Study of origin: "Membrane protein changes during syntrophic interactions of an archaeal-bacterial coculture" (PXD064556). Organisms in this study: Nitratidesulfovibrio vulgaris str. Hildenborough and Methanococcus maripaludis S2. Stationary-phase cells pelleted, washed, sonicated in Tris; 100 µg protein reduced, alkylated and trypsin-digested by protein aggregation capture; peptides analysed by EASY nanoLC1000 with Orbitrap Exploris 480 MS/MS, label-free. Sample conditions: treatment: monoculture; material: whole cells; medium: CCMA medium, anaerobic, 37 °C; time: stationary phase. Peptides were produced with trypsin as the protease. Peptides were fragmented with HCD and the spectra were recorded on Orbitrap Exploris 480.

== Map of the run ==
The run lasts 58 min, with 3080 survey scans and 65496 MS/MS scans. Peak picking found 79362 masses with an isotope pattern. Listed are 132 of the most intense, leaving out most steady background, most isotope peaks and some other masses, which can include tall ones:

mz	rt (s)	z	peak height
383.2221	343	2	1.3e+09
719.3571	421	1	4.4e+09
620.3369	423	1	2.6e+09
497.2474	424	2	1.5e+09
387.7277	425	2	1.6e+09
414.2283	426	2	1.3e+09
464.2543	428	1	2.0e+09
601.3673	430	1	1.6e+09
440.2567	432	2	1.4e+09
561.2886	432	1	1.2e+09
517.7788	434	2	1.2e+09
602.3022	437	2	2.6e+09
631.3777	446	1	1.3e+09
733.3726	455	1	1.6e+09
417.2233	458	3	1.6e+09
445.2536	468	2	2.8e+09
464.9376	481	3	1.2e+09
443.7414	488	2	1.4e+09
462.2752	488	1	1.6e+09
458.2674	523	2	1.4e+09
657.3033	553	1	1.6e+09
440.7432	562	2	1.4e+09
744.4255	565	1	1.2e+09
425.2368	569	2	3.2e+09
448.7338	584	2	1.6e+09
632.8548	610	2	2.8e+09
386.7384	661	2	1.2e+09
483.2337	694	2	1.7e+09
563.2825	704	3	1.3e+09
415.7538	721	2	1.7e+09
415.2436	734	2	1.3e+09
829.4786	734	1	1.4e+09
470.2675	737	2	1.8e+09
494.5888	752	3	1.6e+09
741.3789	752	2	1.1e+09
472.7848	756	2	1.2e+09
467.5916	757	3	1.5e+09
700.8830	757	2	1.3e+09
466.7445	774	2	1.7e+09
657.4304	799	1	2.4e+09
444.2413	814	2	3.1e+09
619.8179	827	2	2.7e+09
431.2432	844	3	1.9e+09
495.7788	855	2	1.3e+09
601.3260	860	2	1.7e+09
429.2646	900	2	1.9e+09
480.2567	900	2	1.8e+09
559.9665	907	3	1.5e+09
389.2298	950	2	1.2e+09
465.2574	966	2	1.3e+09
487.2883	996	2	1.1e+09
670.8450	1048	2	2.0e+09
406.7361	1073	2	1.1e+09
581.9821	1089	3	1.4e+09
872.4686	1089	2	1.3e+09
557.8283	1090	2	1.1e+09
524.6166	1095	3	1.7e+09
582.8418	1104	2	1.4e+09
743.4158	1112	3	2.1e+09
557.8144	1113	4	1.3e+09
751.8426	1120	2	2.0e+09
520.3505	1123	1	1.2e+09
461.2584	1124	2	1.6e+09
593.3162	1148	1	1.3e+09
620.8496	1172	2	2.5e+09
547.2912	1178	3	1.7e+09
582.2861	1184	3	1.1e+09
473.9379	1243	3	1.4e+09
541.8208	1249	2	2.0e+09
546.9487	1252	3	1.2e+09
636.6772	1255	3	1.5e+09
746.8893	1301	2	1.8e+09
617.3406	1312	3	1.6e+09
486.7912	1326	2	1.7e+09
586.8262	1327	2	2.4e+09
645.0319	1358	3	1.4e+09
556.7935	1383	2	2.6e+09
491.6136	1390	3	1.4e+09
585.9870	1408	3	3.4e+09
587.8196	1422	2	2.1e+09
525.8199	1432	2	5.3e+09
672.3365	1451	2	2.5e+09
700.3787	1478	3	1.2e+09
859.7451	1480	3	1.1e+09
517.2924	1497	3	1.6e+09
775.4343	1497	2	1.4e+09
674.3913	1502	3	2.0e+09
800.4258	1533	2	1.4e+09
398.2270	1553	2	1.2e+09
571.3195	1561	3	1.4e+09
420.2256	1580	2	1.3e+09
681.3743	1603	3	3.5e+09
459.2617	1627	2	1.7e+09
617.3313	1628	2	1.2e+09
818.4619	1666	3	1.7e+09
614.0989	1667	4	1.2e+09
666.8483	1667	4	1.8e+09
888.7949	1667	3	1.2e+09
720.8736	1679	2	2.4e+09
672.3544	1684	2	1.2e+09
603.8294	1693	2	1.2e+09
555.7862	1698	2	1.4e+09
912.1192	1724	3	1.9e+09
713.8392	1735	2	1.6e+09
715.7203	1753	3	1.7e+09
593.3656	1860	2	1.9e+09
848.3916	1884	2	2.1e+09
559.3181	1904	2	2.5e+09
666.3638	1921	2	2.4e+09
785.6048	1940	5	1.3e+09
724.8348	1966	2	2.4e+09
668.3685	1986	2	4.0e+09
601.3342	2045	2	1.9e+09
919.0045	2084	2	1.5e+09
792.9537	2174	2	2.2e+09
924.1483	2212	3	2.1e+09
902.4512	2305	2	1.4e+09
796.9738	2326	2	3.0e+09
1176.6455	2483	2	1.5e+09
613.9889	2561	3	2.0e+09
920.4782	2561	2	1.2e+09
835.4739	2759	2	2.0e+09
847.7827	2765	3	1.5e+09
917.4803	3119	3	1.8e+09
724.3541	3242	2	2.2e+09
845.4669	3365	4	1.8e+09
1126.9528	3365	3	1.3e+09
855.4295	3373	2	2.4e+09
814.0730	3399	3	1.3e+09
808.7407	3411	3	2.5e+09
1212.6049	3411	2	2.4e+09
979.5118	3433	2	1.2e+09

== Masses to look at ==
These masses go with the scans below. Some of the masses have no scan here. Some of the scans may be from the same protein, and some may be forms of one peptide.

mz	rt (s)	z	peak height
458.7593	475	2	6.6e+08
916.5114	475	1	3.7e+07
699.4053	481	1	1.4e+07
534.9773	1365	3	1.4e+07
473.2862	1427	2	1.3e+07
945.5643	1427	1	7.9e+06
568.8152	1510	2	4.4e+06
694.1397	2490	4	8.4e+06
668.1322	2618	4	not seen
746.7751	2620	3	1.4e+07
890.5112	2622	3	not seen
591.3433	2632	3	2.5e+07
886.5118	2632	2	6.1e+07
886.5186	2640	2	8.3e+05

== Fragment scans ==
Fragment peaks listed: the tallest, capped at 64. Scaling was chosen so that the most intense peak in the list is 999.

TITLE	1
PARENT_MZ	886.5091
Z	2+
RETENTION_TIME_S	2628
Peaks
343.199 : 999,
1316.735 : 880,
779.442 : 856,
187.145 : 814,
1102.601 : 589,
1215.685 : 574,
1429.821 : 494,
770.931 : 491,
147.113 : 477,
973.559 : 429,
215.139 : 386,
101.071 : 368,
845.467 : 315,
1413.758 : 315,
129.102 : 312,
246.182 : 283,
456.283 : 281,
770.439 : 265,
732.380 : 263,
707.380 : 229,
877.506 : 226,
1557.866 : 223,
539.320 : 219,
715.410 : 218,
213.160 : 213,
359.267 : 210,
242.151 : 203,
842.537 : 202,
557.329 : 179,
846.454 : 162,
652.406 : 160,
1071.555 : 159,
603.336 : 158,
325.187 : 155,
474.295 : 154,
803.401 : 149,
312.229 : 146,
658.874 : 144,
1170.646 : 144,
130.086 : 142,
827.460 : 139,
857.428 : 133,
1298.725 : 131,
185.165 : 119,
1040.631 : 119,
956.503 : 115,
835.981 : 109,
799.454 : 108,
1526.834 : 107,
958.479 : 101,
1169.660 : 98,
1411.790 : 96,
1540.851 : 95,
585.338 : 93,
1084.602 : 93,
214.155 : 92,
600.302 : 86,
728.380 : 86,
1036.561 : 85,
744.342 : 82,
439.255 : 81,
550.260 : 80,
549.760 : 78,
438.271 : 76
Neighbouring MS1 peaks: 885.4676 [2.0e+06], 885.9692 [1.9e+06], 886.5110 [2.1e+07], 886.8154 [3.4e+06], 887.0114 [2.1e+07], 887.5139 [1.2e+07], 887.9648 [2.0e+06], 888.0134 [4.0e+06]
Match: TIQLTLEKLEEDLVK - 0.99
Peak annotations: 343.199 = b3 | 1316.735 = y11 | 779.442 = y13^2+ | 187.145 = a2 | 1102.601 = y9 | 1215.685 = y10 | 1429.821 = y12 | 770.931 = y13-17^2+ | 147.113 = y1 | 973.559 = y8 | 215.139 = b2 | 101.071 = immonium Q | 845.467 = y7 | 1413.758 = b12 | 129.102 = y1-18 | 246.182 = y2 | 456.283 = b4 | 770.439 = y13-18^2+ | 732.380 = y6 | 707.380 = b12^2+ | 877.506 = prec-18^2+ | 1557.866 = y13 | 539.320 = b5-18 | 715.410 = y12^2+ | 213.160 = int LV | 359.267 = y3 | 242.151 = int IQ | 557.329 = b5 | 652.406 = b6-18 | 603.336 = y5 | 325.187 = b3-18 | 474.295 = y4 | 658.874 = y11^2+ | 130.086 = y1-17 | 827.460 = y7-18 | 1298.725 = b11 | 185.165 = int LV-28 | 1040.631 = b9 | 835.981 = y14^2+ | 799.454 = b7 | 1526.834 = b13 | 1540.851 = y13-17 | 585.338 = b10^2+ | 1084.602 = y9-18 | 214.155 = int IQ-28 | 439.255 = b4-17 | 438.271 = b4-18

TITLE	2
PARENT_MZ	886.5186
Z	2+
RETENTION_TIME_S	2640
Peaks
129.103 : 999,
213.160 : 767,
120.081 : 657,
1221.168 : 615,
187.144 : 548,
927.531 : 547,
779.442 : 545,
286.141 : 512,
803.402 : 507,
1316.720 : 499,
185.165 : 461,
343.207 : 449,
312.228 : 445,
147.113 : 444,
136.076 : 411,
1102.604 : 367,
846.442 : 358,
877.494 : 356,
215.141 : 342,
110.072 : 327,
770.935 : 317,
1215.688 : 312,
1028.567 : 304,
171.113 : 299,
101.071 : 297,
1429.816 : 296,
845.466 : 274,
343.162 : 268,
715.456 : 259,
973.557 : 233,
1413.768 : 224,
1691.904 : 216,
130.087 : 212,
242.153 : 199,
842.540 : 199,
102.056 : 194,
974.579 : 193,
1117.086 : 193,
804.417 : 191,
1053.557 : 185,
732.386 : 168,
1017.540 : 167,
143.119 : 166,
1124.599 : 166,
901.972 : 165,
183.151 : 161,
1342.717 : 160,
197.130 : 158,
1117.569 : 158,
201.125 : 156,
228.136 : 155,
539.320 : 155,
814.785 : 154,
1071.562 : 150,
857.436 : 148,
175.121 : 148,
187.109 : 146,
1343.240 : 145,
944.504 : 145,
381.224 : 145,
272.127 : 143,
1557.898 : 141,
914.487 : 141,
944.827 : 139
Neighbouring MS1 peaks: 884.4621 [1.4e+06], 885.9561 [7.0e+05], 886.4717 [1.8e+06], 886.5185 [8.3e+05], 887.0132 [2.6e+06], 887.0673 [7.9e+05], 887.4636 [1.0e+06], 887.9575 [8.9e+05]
Same precursor as scan 1 and at about the same time. Shared peaks include scan 1's y7, y8, y9, y10, y11, y12, y13 and y13^2+.
Match: TIQLTLEKLEEDLVK - 0.90
Peak annotations: 129.103 = y1-18 | 187.144 = a2 | 779.442 = y13^2+ | 1316.720 = y11 | 147.113 = y1 | 1102.604 = y9 | 877.494 = prec-18^2+ | 215.141 = b2 | 770.935 = y13-17^2+ | 1215.688 = y10 | 101.071 = immonium Q | 1429.816 = y12 | 845.466 = y7 | 973.557 = y8 | 1413.768 = b12 | 130.087 = y1-17 | 102.056 = immonium E | 732.386 = y6 | 197.130 = b2-18 | 539.320 = b5-18 | 1557.898 = y13

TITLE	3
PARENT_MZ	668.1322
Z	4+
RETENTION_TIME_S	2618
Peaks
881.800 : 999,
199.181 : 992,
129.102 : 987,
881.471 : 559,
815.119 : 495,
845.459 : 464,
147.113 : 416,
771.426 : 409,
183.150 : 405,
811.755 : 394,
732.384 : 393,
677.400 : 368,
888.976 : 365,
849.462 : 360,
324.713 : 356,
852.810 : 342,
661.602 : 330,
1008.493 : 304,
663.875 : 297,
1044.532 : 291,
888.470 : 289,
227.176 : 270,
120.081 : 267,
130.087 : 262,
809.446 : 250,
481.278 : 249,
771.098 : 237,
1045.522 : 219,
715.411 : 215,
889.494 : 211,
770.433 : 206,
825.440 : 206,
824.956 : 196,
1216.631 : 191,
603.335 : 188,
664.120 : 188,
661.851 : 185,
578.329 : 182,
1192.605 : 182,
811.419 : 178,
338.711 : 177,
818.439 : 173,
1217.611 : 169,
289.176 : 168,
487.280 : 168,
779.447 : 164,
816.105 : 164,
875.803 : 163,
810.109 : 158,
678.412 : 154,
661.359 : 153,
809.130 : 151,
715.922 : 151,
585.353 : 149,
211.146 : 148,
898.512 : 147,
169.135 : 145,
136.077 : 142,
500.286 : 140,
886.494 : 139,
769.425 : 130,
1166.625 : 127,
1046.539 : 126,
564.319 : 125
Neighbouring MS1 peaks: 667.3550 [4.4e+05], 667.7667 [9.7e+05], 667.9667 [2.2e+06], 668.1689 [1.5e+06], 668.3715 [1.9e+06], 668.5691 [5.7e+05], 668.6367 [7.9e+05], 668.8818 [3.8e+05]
Compared with scan 2, the neutral mass is about 897.48 Da heavier. Recurring here: that scan's y1, y6, y7 and y13^2+.
Match: LLEEREKTIQLTLEKLEEDLVK - 0.99
Peak annotations: 199.181 = a2 | 129.102 = y1-18 | 881.471 = b7-17 | 815.119 = y20^3+ | 845.459 = y7 | 147.113 = y1 | 771.426 = b19^3+ isotope | 732.384 = y6 | 677.400 = b11^2+ | 852.810 = y21^3+ | 663.875 = prec-17^4+ | 227.176 = b2 | 130.087 = y1-17 | 771.098 = b19^3+ | 715.411 = y12^2+ | 770.433 = y13-18^2+ | 603.335 = y5 | 664.120 = prec-17^4+ isotope | 487.280 = y8^2+ | 779.447 = y13^2+ | 898.512 = b7 | 500.286 = b8^2+ | 886.494 = y15^2+

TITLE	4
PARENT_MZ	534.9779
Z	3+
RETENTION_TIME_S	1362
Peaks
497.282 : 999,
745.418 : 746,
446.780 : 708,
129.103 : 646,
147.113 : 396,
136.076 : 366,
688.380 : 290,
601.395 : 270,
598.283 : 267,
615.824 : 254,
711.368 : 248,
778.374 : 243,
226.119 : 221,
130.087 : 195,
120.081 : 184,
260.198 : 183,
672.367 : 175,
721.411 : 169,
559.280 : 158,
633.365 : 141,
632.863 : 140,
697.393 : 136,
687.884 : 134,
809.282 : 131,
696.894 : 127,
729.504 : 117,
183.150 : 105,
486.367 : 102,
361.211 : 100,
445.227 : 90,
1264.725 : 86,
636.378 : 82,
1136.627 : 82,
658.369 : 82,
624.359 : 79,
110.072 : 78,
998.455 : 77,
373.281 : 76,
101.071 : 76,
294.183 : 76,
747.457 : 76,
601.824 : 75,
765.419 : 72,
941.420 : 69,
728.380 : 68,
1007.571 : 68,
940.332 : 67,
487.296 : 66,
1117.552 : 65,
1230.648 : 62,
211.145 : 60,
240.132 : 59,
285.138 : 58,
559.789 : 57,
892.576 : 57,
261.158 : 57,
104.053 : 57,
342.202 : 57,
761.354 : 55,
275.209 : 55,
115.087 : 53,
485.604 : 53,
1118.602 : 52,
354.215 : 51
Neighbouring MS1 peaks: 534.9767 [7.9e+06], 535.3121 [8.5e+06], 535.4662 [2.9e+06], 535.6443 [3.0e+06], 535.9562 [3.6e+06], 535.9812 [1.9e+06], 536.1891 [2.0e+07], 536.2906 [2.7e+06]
Match: LPQKEDYKDILLK - 0.99
Peak annotations: 497.282 = y12^3+ | 745.418 = y12^2+ | 446.780 = y7^2+ | 129.103 = y1-18 | 147.113 = y1 | 136.076 = immonium Y | 688.380 = y11-17^2+ | 601.395 = y5 | 598.283 = int PQKED | 615.824 = b10^2+ | 711.368 = b6 | 226.119 = int PQ | 130.087 = y1-17 | 260.198 = y2 | 672.367 = b11^2+ | 559.280 = b9^2+ | 633.365 = y10^2+ isotope | 632.863 = y10^2+ | 697.393 = y11^2+ isotope | 687.884 = y11-18^2+ | 696.894 = y11^2+ | 183.150 = a2 | 486.367 = y4 | 1264.725 = y10 | 1136.627 = y9 | 373.281 = y3 | 101.071 = immonium Q | 1007.571 = y8 | 1117.552 = b9 | 1230.648 = b10 | 211.145 = b2 | 342.202 = int DIL | 761.354 = int PQKEDY | 1118.602 = y9-18 | 354.215 = int PQK

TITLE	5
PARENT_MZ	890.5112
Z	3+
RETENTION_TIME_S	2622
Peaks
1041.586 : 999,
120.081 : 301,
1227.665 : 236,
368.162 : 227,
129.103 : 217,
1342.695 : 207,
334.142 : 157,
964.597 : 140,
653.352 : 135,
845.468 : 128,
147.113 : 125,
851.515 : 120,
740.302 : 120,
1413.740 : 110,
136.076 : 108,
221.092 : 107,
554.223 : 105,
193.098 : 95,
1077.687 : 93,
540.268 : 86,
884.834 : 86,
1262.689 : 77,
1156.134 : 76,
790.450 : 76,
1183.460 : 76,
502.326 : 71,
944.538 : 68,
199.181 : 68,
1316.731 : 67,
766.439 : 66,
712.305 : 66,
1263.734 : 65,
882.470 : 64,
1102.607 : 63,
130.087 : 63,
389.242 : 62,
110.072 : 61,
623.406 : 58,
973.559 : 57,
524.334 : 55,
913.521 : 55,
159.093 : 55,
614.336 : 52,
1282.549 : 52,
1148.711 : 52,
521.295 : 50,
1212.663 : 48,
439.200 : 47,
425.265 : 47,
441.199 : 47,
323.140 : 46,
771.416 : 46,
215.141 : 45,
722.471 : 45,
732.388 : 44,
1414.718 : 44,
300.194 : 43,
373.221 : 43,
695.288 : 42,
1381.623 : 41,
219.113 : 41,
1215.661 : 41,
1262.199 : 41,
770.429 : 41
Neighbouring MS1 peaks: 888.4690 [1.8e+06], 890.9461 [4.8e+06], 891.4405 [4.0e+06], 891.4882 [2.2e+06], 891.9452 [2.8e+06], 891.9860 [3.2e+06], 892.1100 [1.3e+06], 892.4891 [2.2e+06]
Same neutral mass as scan 3, in a different charge state and at about the same time. Shared peaks include scan 3's y1, y6 and y7.
Match: LLEEREKTIQLTLEKLEEDLVK - 0.90
Peak annotations: 129.103 = y1-18 | 845.468 = y7 | 147.113 = y1 | 884.834 = prec-17^3+ | 1156.134 = b19^2+ | 199.181 = a2 | 1316.731 = y11 | 1102.607 = y9 | 130.087 = y1-17 | 973.559 = y8 | 1212.663 = b20^2+ | 732.388 = y6 | 1215.661 = y10 | 1262.199 = b21^2+ | 770.429 = y13-18^2+
Another precursor seems to contribute: GYFADWPVEDVIIEK, 2+, precursor 890.94. Ions: 221.092 = b2 | 368.162 = b3 | 389.242 = y3 | 439.200 = b4 | 502.326 = y4 | 554.223 = b5 | 740.302 = b6 | 944.538 = y8 | 1041.586 = y9 | 1227.665 = y10 | 1342.695 = y11

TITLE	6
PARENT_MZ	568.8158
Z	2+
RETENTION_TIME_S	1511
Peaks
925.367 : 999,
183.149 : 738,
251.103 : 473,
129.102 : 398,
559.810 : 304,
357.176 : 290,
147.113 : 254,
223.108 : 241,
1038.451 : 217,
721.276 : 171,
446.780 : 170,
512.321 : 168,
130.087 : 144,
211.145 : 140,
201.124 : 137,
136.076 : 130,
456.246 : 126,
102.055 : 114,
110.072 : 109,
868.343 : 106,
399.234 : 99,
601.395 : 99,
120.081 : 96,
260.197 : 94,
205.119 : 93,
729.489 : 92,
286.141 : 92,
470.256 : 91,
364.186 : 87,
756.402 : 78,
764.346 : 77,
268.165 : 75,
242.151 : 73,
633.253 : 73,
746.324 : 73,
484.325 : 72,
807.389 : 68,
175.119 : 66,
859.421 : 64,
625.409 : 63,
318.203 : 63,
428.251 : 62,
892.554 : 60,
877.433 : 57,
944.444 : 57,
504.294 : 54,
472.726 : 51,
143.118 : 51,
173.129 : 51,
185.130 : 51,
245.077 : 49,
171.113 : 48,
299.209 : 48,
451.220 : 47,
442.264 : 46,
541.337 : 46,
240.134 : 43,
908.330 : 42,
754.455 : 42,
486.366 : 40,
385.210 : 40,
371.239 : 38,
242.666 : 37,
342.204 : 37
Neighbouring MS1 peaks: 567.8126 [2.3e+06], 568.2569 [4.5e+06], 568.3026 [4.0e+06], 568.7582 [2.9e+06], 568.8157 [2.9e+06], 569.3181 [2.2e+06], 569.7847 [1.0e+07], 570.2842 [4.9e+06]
Compared with scan 4, the neutral mass is about 466.29 Da lighter. The peaks in common include scan 4's y1, y2, y4, y5 and y7^2+. Shifted by that mass: scan 4's b6 to 245.077 (b2 here), b10 to 764.346 (b6 here).
Match: EDYKDILLK - 0.99
Peak annotations: 129.102 = y1-18 | 559.810 = prec-18^2+ | 147.113 = y1 | 446.780 = y7^2+ | 130.087 = y1-17 | 136.076 = immonium Y | 102.055 = a1 | 601.395 = y5 | 260.197 = y2 | 729.489 = y6 | 764.346 = b6 | 633.253 = b5-18 | 859.421 = b7-18 | 892.554 = y7 | 877.433 = b7 | 504.294 = y8^2+ | 245.077 = b2 | 486.366 = y4 | 342.204 = int DIL

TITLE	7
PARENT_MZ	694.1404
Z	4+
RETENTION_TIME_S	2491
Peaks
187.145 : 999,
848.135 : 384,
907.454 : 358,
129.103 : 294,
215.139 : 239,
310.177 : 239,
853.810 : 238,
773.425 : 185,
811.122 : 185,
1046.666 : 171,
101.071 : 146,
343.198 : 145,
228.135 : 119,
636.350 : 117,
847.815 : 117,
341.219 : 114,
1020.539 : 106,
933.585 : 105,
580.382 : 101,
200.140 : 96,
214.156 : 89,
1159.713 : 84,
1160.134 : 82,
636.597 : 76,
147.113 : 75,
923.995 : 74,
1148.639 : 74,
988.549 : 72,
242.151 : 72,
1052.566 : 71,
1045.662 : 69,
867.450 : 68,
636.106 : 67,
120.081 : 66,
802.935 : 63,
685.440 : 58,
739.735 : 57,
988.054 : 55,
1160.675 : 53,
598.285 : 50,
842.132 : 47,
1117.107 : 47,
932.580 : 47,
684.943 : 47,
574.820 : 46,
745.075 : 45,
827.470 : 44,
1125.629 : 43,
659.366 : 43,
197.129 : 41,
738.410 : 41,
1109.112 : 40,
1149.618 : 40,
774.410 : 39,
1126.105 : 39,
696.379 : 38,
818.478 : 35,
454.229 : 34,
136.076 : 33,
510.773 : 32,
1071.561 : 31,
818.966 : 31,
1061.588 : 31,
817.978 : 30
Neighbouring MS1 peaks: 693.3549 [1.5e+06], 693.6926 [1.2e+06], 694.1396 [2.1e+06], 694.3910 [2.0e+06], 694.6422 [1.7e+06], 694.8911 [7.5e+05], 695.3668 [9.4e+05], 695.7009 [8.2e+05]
Against scan 1, the neutral mass is about 1001.53 Da heavier. The peaks in common include scan 1's b2, b3 and y1.
Match: TIQLTLEKLEEDLVKLPQKEDYK - 0.99
Peak annotations: 187.145 = a2 | 907.454 = y7 | 129.103 = y1-18 | 215.139 = b2 | 310.177 = y2 | 853.810 = y21^3+ | 773.425 = y19^3+ | 811.122 = y20^3+ | 101.071 = immonium Q | 343.198 = b3 | 1020.539 = y8 | 214.156 = int IQ-28 | 147.113 = y1 | 923.995 = y15^2+ | 1148.639 = y9 | 988.549 = y16^2+ isotope | 242.151 = int IQ | 1052.566 = y17^2+ | 867.450 = y14^2+ | 802.935 = y13^2+ | 739.735 = y18^3+ | 988.054 = y16^2+ | 598.285 = int PQKED | 574.820 = y9^2+ | 197.129 = b2-18 | 738.410 = y12^2+ | 1109.112 = y18^2+ | 454.229 = y7^2+ | 136.076 = immonium Y | 510.773 = y8^2+

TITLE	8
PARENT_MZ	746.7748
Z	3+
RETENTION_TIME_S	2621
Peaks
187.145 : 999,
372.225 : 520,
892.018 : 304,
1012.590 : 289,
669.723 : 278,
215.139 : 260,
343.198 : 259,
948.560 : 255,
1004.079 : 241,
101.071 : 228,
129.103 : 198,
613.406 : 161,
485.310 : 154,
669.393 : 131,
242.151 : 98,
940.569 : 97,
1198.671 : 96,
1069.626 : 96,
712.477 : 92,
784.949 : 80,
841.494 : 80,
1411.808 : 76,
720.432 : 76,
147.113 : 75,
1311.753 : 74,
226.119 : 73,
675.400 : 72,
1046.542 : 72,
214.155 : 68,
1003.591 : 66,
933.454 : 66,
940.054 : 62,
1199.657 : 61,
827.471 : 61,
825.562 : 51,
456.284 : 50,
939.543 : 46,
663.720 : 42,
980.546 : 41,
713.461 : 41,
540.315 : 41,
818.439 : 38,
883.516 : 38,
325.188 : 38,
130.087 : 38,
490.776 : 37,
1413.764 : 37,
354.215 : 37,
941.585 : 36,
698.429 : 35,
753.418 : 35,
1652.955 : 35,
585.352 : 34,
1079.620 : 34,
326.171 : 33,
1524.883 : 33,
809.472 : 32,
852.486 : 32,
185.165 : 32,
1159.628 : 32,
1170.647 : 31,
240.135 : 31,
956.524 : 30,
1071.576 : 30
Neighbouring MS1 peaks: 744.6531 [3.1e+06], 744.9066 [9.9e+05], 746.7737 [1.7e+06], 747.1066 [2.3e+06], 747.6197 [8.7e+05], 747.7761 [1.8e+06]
Compared with scan 2, this peptide measures about 466.28 Da heavier. Recurring here: scan 2's b2, b12 and y1. Moved by the same mass, divided by the ion's charge: that scan's y6 to 1198.671 (y10 here), y7 to 1311.753 (y11 here), y13^2+ to 1012.590 (y17^2+ here).
Match: TIQLTLEKLEEDLVKLPQK - 0.99
Peak annotations: 187.145 = a2 | 372.225 = y3 | 892.018 = y15^2+ | 1012.590 = y17^2+ | 215.139 = b2 | 343.198 = b3 | 948.560 = y16^2+ | 1004.079 = y17-17^2+ | 101.071 = immonium Q | 129.103 = y1-18 | 613.406 = y5 | 485.310 = y4 | 242.151 = int IQ | 1198.671 = y10 | 1069.626 = y9 | 712.477 = y6 | 784.949 = y13^2+ | 841.494 = y14^2+ | 720.432 = y12^2+ | 147.113 = y1 | 1311.753 = y11 | 226.119 = int PQ | 675.400 = y17^3+ | 214.155 = int IQ-28 | 1003.591 = y17-18^2+ | 940.054 = y16-17^2+ | 825.562 = y7 | 456.284 = b4 | 939.543 = y16-18^2+ | 883.516 = y15-17^2+ | 325.188 = b3-18 | 130.087 = y1-17 | 1413.764 = b12 | 354.215 = y3-18 | 585.352 = b10^2+ | 326.171 = b3-17
Another precursor seems to contribute: LGKEPEVVQVILDESNEIVK, 3+, precursor 746.75. Ions: 753.418 = b7 | 852.486 = b8 | 933.454 = y8 | 980.546 = b9 | 1046.542 = y9 | 1079.620 = b10 | 1159.628 = y10

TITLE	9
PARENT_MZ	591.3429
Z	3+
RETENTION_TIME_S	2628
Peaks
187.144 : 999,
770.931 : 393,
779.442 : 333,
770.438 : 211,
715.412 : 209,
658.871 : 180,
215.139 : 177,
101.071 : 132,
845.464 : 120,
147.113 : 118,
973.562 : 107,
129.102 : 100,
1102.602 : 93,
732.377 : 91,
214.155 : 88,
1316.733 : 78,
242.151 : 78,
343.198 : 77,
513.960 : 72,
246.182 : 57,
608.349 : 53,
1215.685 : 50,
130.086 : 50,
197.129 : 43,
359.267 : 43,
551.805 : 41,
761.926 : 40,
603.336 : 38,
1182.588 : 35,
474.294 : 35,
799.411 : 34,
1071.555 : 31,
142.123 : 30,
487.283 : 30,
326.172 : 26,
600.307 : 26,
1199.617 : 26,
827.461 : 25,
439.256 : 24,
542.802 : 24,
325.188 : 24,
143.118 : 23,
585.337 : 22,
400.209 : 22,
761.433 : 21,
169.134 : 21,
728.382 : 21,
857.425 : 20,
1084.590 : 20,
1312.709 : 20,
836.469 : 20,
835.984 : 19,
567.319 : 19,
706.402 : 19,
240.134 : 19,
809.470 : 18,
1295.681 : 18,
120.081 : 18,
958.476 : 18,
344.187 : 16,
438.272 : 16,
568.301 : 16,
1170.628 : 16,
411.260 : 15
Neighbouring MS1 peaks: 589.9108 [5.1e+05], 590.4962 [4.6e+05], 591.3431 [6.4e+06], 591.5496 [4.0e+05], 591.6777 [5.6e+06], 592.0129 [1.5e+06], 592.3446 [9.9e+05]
The same neutral mass as scan 1, in a different charge state and at about the same time. Shared peaks include that scan's y8, y9, y10, y11, y11^2+, y12^2+, y13^2+ and y14^2+.
Match: TIQLTLEKLEEDLVK - 0.99
Peak annotations: 187.144 = a2 | 770.931 = y13-17^2+ | 779.442 = y13^2+ | 770.438 = y13-18^2+ | 715.412 = y12^2+ | 658.871 = y11^2+ | 215.139 = b2 | 101.071 = immonium Q | 845.464 = y7 | 147.113 = y1 | 973.562 = y8 | 129.102 = y1-18 | 1102.602 = y9 | 732.377 = y6 | 214.155 = int IQ-28 | 1316.733 = y11 | 242.151 = int IQ | 343.198 = b3 | 246.182 = y2 | 608.349 = y10^2+ | 1215.685 = y10 | 130.086 = y1-17 | 197.129 = b2-18 | 359.267 = y3 | 551.805 = y9^2+ | 603.336 = y5 | 474.294 = y4 | 487.283 = y8^2+ | 326.172 = b3-17 | 827.461 = y7-18 | 439.256 = b4-17 | 542.802 = y9-18^2+ | 325.188 = b3-18 | 1084.590 = y9-18 | 835.984 = y14^2+ | 706.402 = y12-18^2+ | 438.272 = b4-18

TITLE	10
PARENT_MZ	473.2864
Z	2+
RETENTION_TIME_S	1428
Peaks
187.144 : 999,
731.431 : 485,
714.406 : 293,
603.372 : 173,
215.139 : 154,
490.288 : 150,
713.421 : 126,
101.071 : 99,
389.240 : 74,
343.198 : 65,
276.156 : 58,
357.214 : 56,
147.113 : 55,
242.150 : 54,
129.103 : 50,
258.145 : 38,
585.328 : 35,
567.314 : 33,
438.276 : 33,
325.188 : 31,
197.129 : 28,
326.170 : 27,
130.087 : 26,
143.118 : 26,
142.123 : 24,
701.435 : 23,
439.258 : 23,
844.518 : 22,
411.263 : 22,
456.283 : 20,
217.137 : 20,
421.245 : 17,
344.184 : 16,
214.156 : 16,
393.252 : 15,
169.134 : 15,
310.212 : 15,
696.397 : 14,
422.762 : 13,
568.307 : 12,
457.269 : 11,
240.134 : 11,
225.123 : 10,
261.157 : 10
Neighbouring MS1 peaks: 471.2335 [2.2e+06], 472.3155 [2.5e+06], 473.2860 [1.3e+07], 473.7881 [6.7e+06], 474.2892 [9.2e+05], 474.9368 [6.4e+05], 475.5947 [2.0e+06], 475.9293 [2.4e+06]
Relative to scan 1, this peptide measures about 826.45 Da lighter. Recurring here: scan 1's b2, b3, b4 and y1. Shifted by that mass: that scan's y9 to 276.156 (y2 here), y10 to 389.240 (y3 here), y11 to 490.288 (y4 here), y12 to 603.372 (y5 here), y13 to 731.431 (y6 here).
Match: TIQLTLEK - 0.99
Peak annotations: 187.144 = a2 | 731.431 = y6 | 714.406 = y6-17 | 603.372 = y5 | 215.139 = b2 | 490.288 = y4 | 713.421 = y6-18 | 101.071 = immonium Q | 389.240 = y3 | 343.198 = b3 | 276.156 = y2 | 357.214 = y6-18^2+ | 147.113 = y1 | 242.150 = int IQ | 129.103 = y1-18 | 258.145 = y2-18 | 438.276 = b4-18 | 325.188 = b3-18 | 197.129 = b2-18 | 326.170 = b3-17 | 130.087 = y1-17 | 439.258 = b4-17 | 844.518 = y7 | 456.283 = b4 | 344.184 = int TLE | 214.156 = int IQ-28 | 422.762 = y7^2+ | 457.269 = int LTLE

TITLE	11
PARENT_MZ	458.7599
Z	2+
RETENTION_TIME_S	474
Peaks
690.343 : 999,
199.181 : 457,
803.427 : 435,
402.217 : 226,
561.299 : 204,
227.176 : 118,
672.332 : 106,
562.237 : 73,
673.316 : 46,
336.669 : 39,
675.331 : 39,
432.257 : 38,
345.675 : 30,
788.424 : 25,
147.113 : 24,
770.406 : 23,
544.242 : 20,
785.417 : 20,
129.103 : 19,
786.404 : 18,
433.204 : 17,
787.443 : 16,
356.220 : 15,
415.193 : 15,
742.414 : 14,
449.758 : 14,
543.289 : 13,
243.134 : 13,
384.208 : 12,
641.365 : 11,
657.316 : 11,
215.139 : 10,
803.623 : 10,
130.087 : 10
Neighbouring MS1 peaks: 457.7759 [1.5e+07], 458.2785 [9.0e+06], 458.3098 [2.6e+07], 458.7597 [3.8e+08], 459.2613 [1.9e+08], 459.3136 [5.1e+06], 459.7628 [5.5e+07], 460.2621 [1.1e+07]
Match: LLEEREK - 0.99
Peak annotations: 690.343 = y5 | 199.181 = a2 | 803.427 = y6 | 402.217 = y6^2+ | 561.299 = y4 | 227.176 = b2 | 672.332 = y5-18 | 673.316 = y5-17 | 336.669 = y5-18^2+ | 432.257 = y3 | 345.675 = y5^2+ | 147.113 = y1 | 770.406 = b6 | 544.242 = int EERE | 785.417 = y6-18 | 129.103 = y1-18 | 786.404 = y6-17 | 356.220 = b3 | 415.193 = int EER | 742.414 = a6 | 449.758 = prec-18^2+ | 543.289 = y4-18 | 243.134 = int LE | 641.365 = b5 | 215.139 = int LE-28 | 130.087 = y1-17

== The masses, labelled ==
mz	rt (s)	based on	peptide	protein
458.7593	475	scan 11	LLEEREK	atpE
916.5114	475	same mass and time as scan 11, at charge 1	LLEEREK	atpE
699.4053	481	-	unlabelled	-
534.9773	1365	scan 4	LPQKEDYKDILLK	atpE
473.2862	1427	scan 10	TIQLTLEK	atpE
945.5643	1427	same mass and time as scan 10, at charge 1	TIQLTLEK	atpE
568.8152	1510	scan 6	EDYKDILLK	atpE
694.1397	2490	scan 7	TIQLTLEKLEEDLVKLPQKEDYK	atpE
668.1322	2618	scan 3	LLEEREKTIQLTLEKLEEDLVK	atpE
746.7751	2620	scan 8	TIQLTLEKLEEDLVKLPQK	atpE
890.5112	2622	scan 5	LLEEREKTIQLTLEKLEEDLVK	atpE
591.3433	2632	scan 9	TIQLTLEKLEEDLVK	atpE
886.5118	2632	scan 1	TIQLTLEKLEEDLVK	atpE
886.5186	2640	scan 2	TIQLTLEKLEEDLVK	atpE

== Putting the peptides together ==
- Scans 1, 2, 3, 4, 5, 6, 7, 8, 9, 10 and 11: 8 peptides of A-type ATP synthase subunit E (atpE, Q6LYF0). These scans cover residues 74-108 of its 203 residues.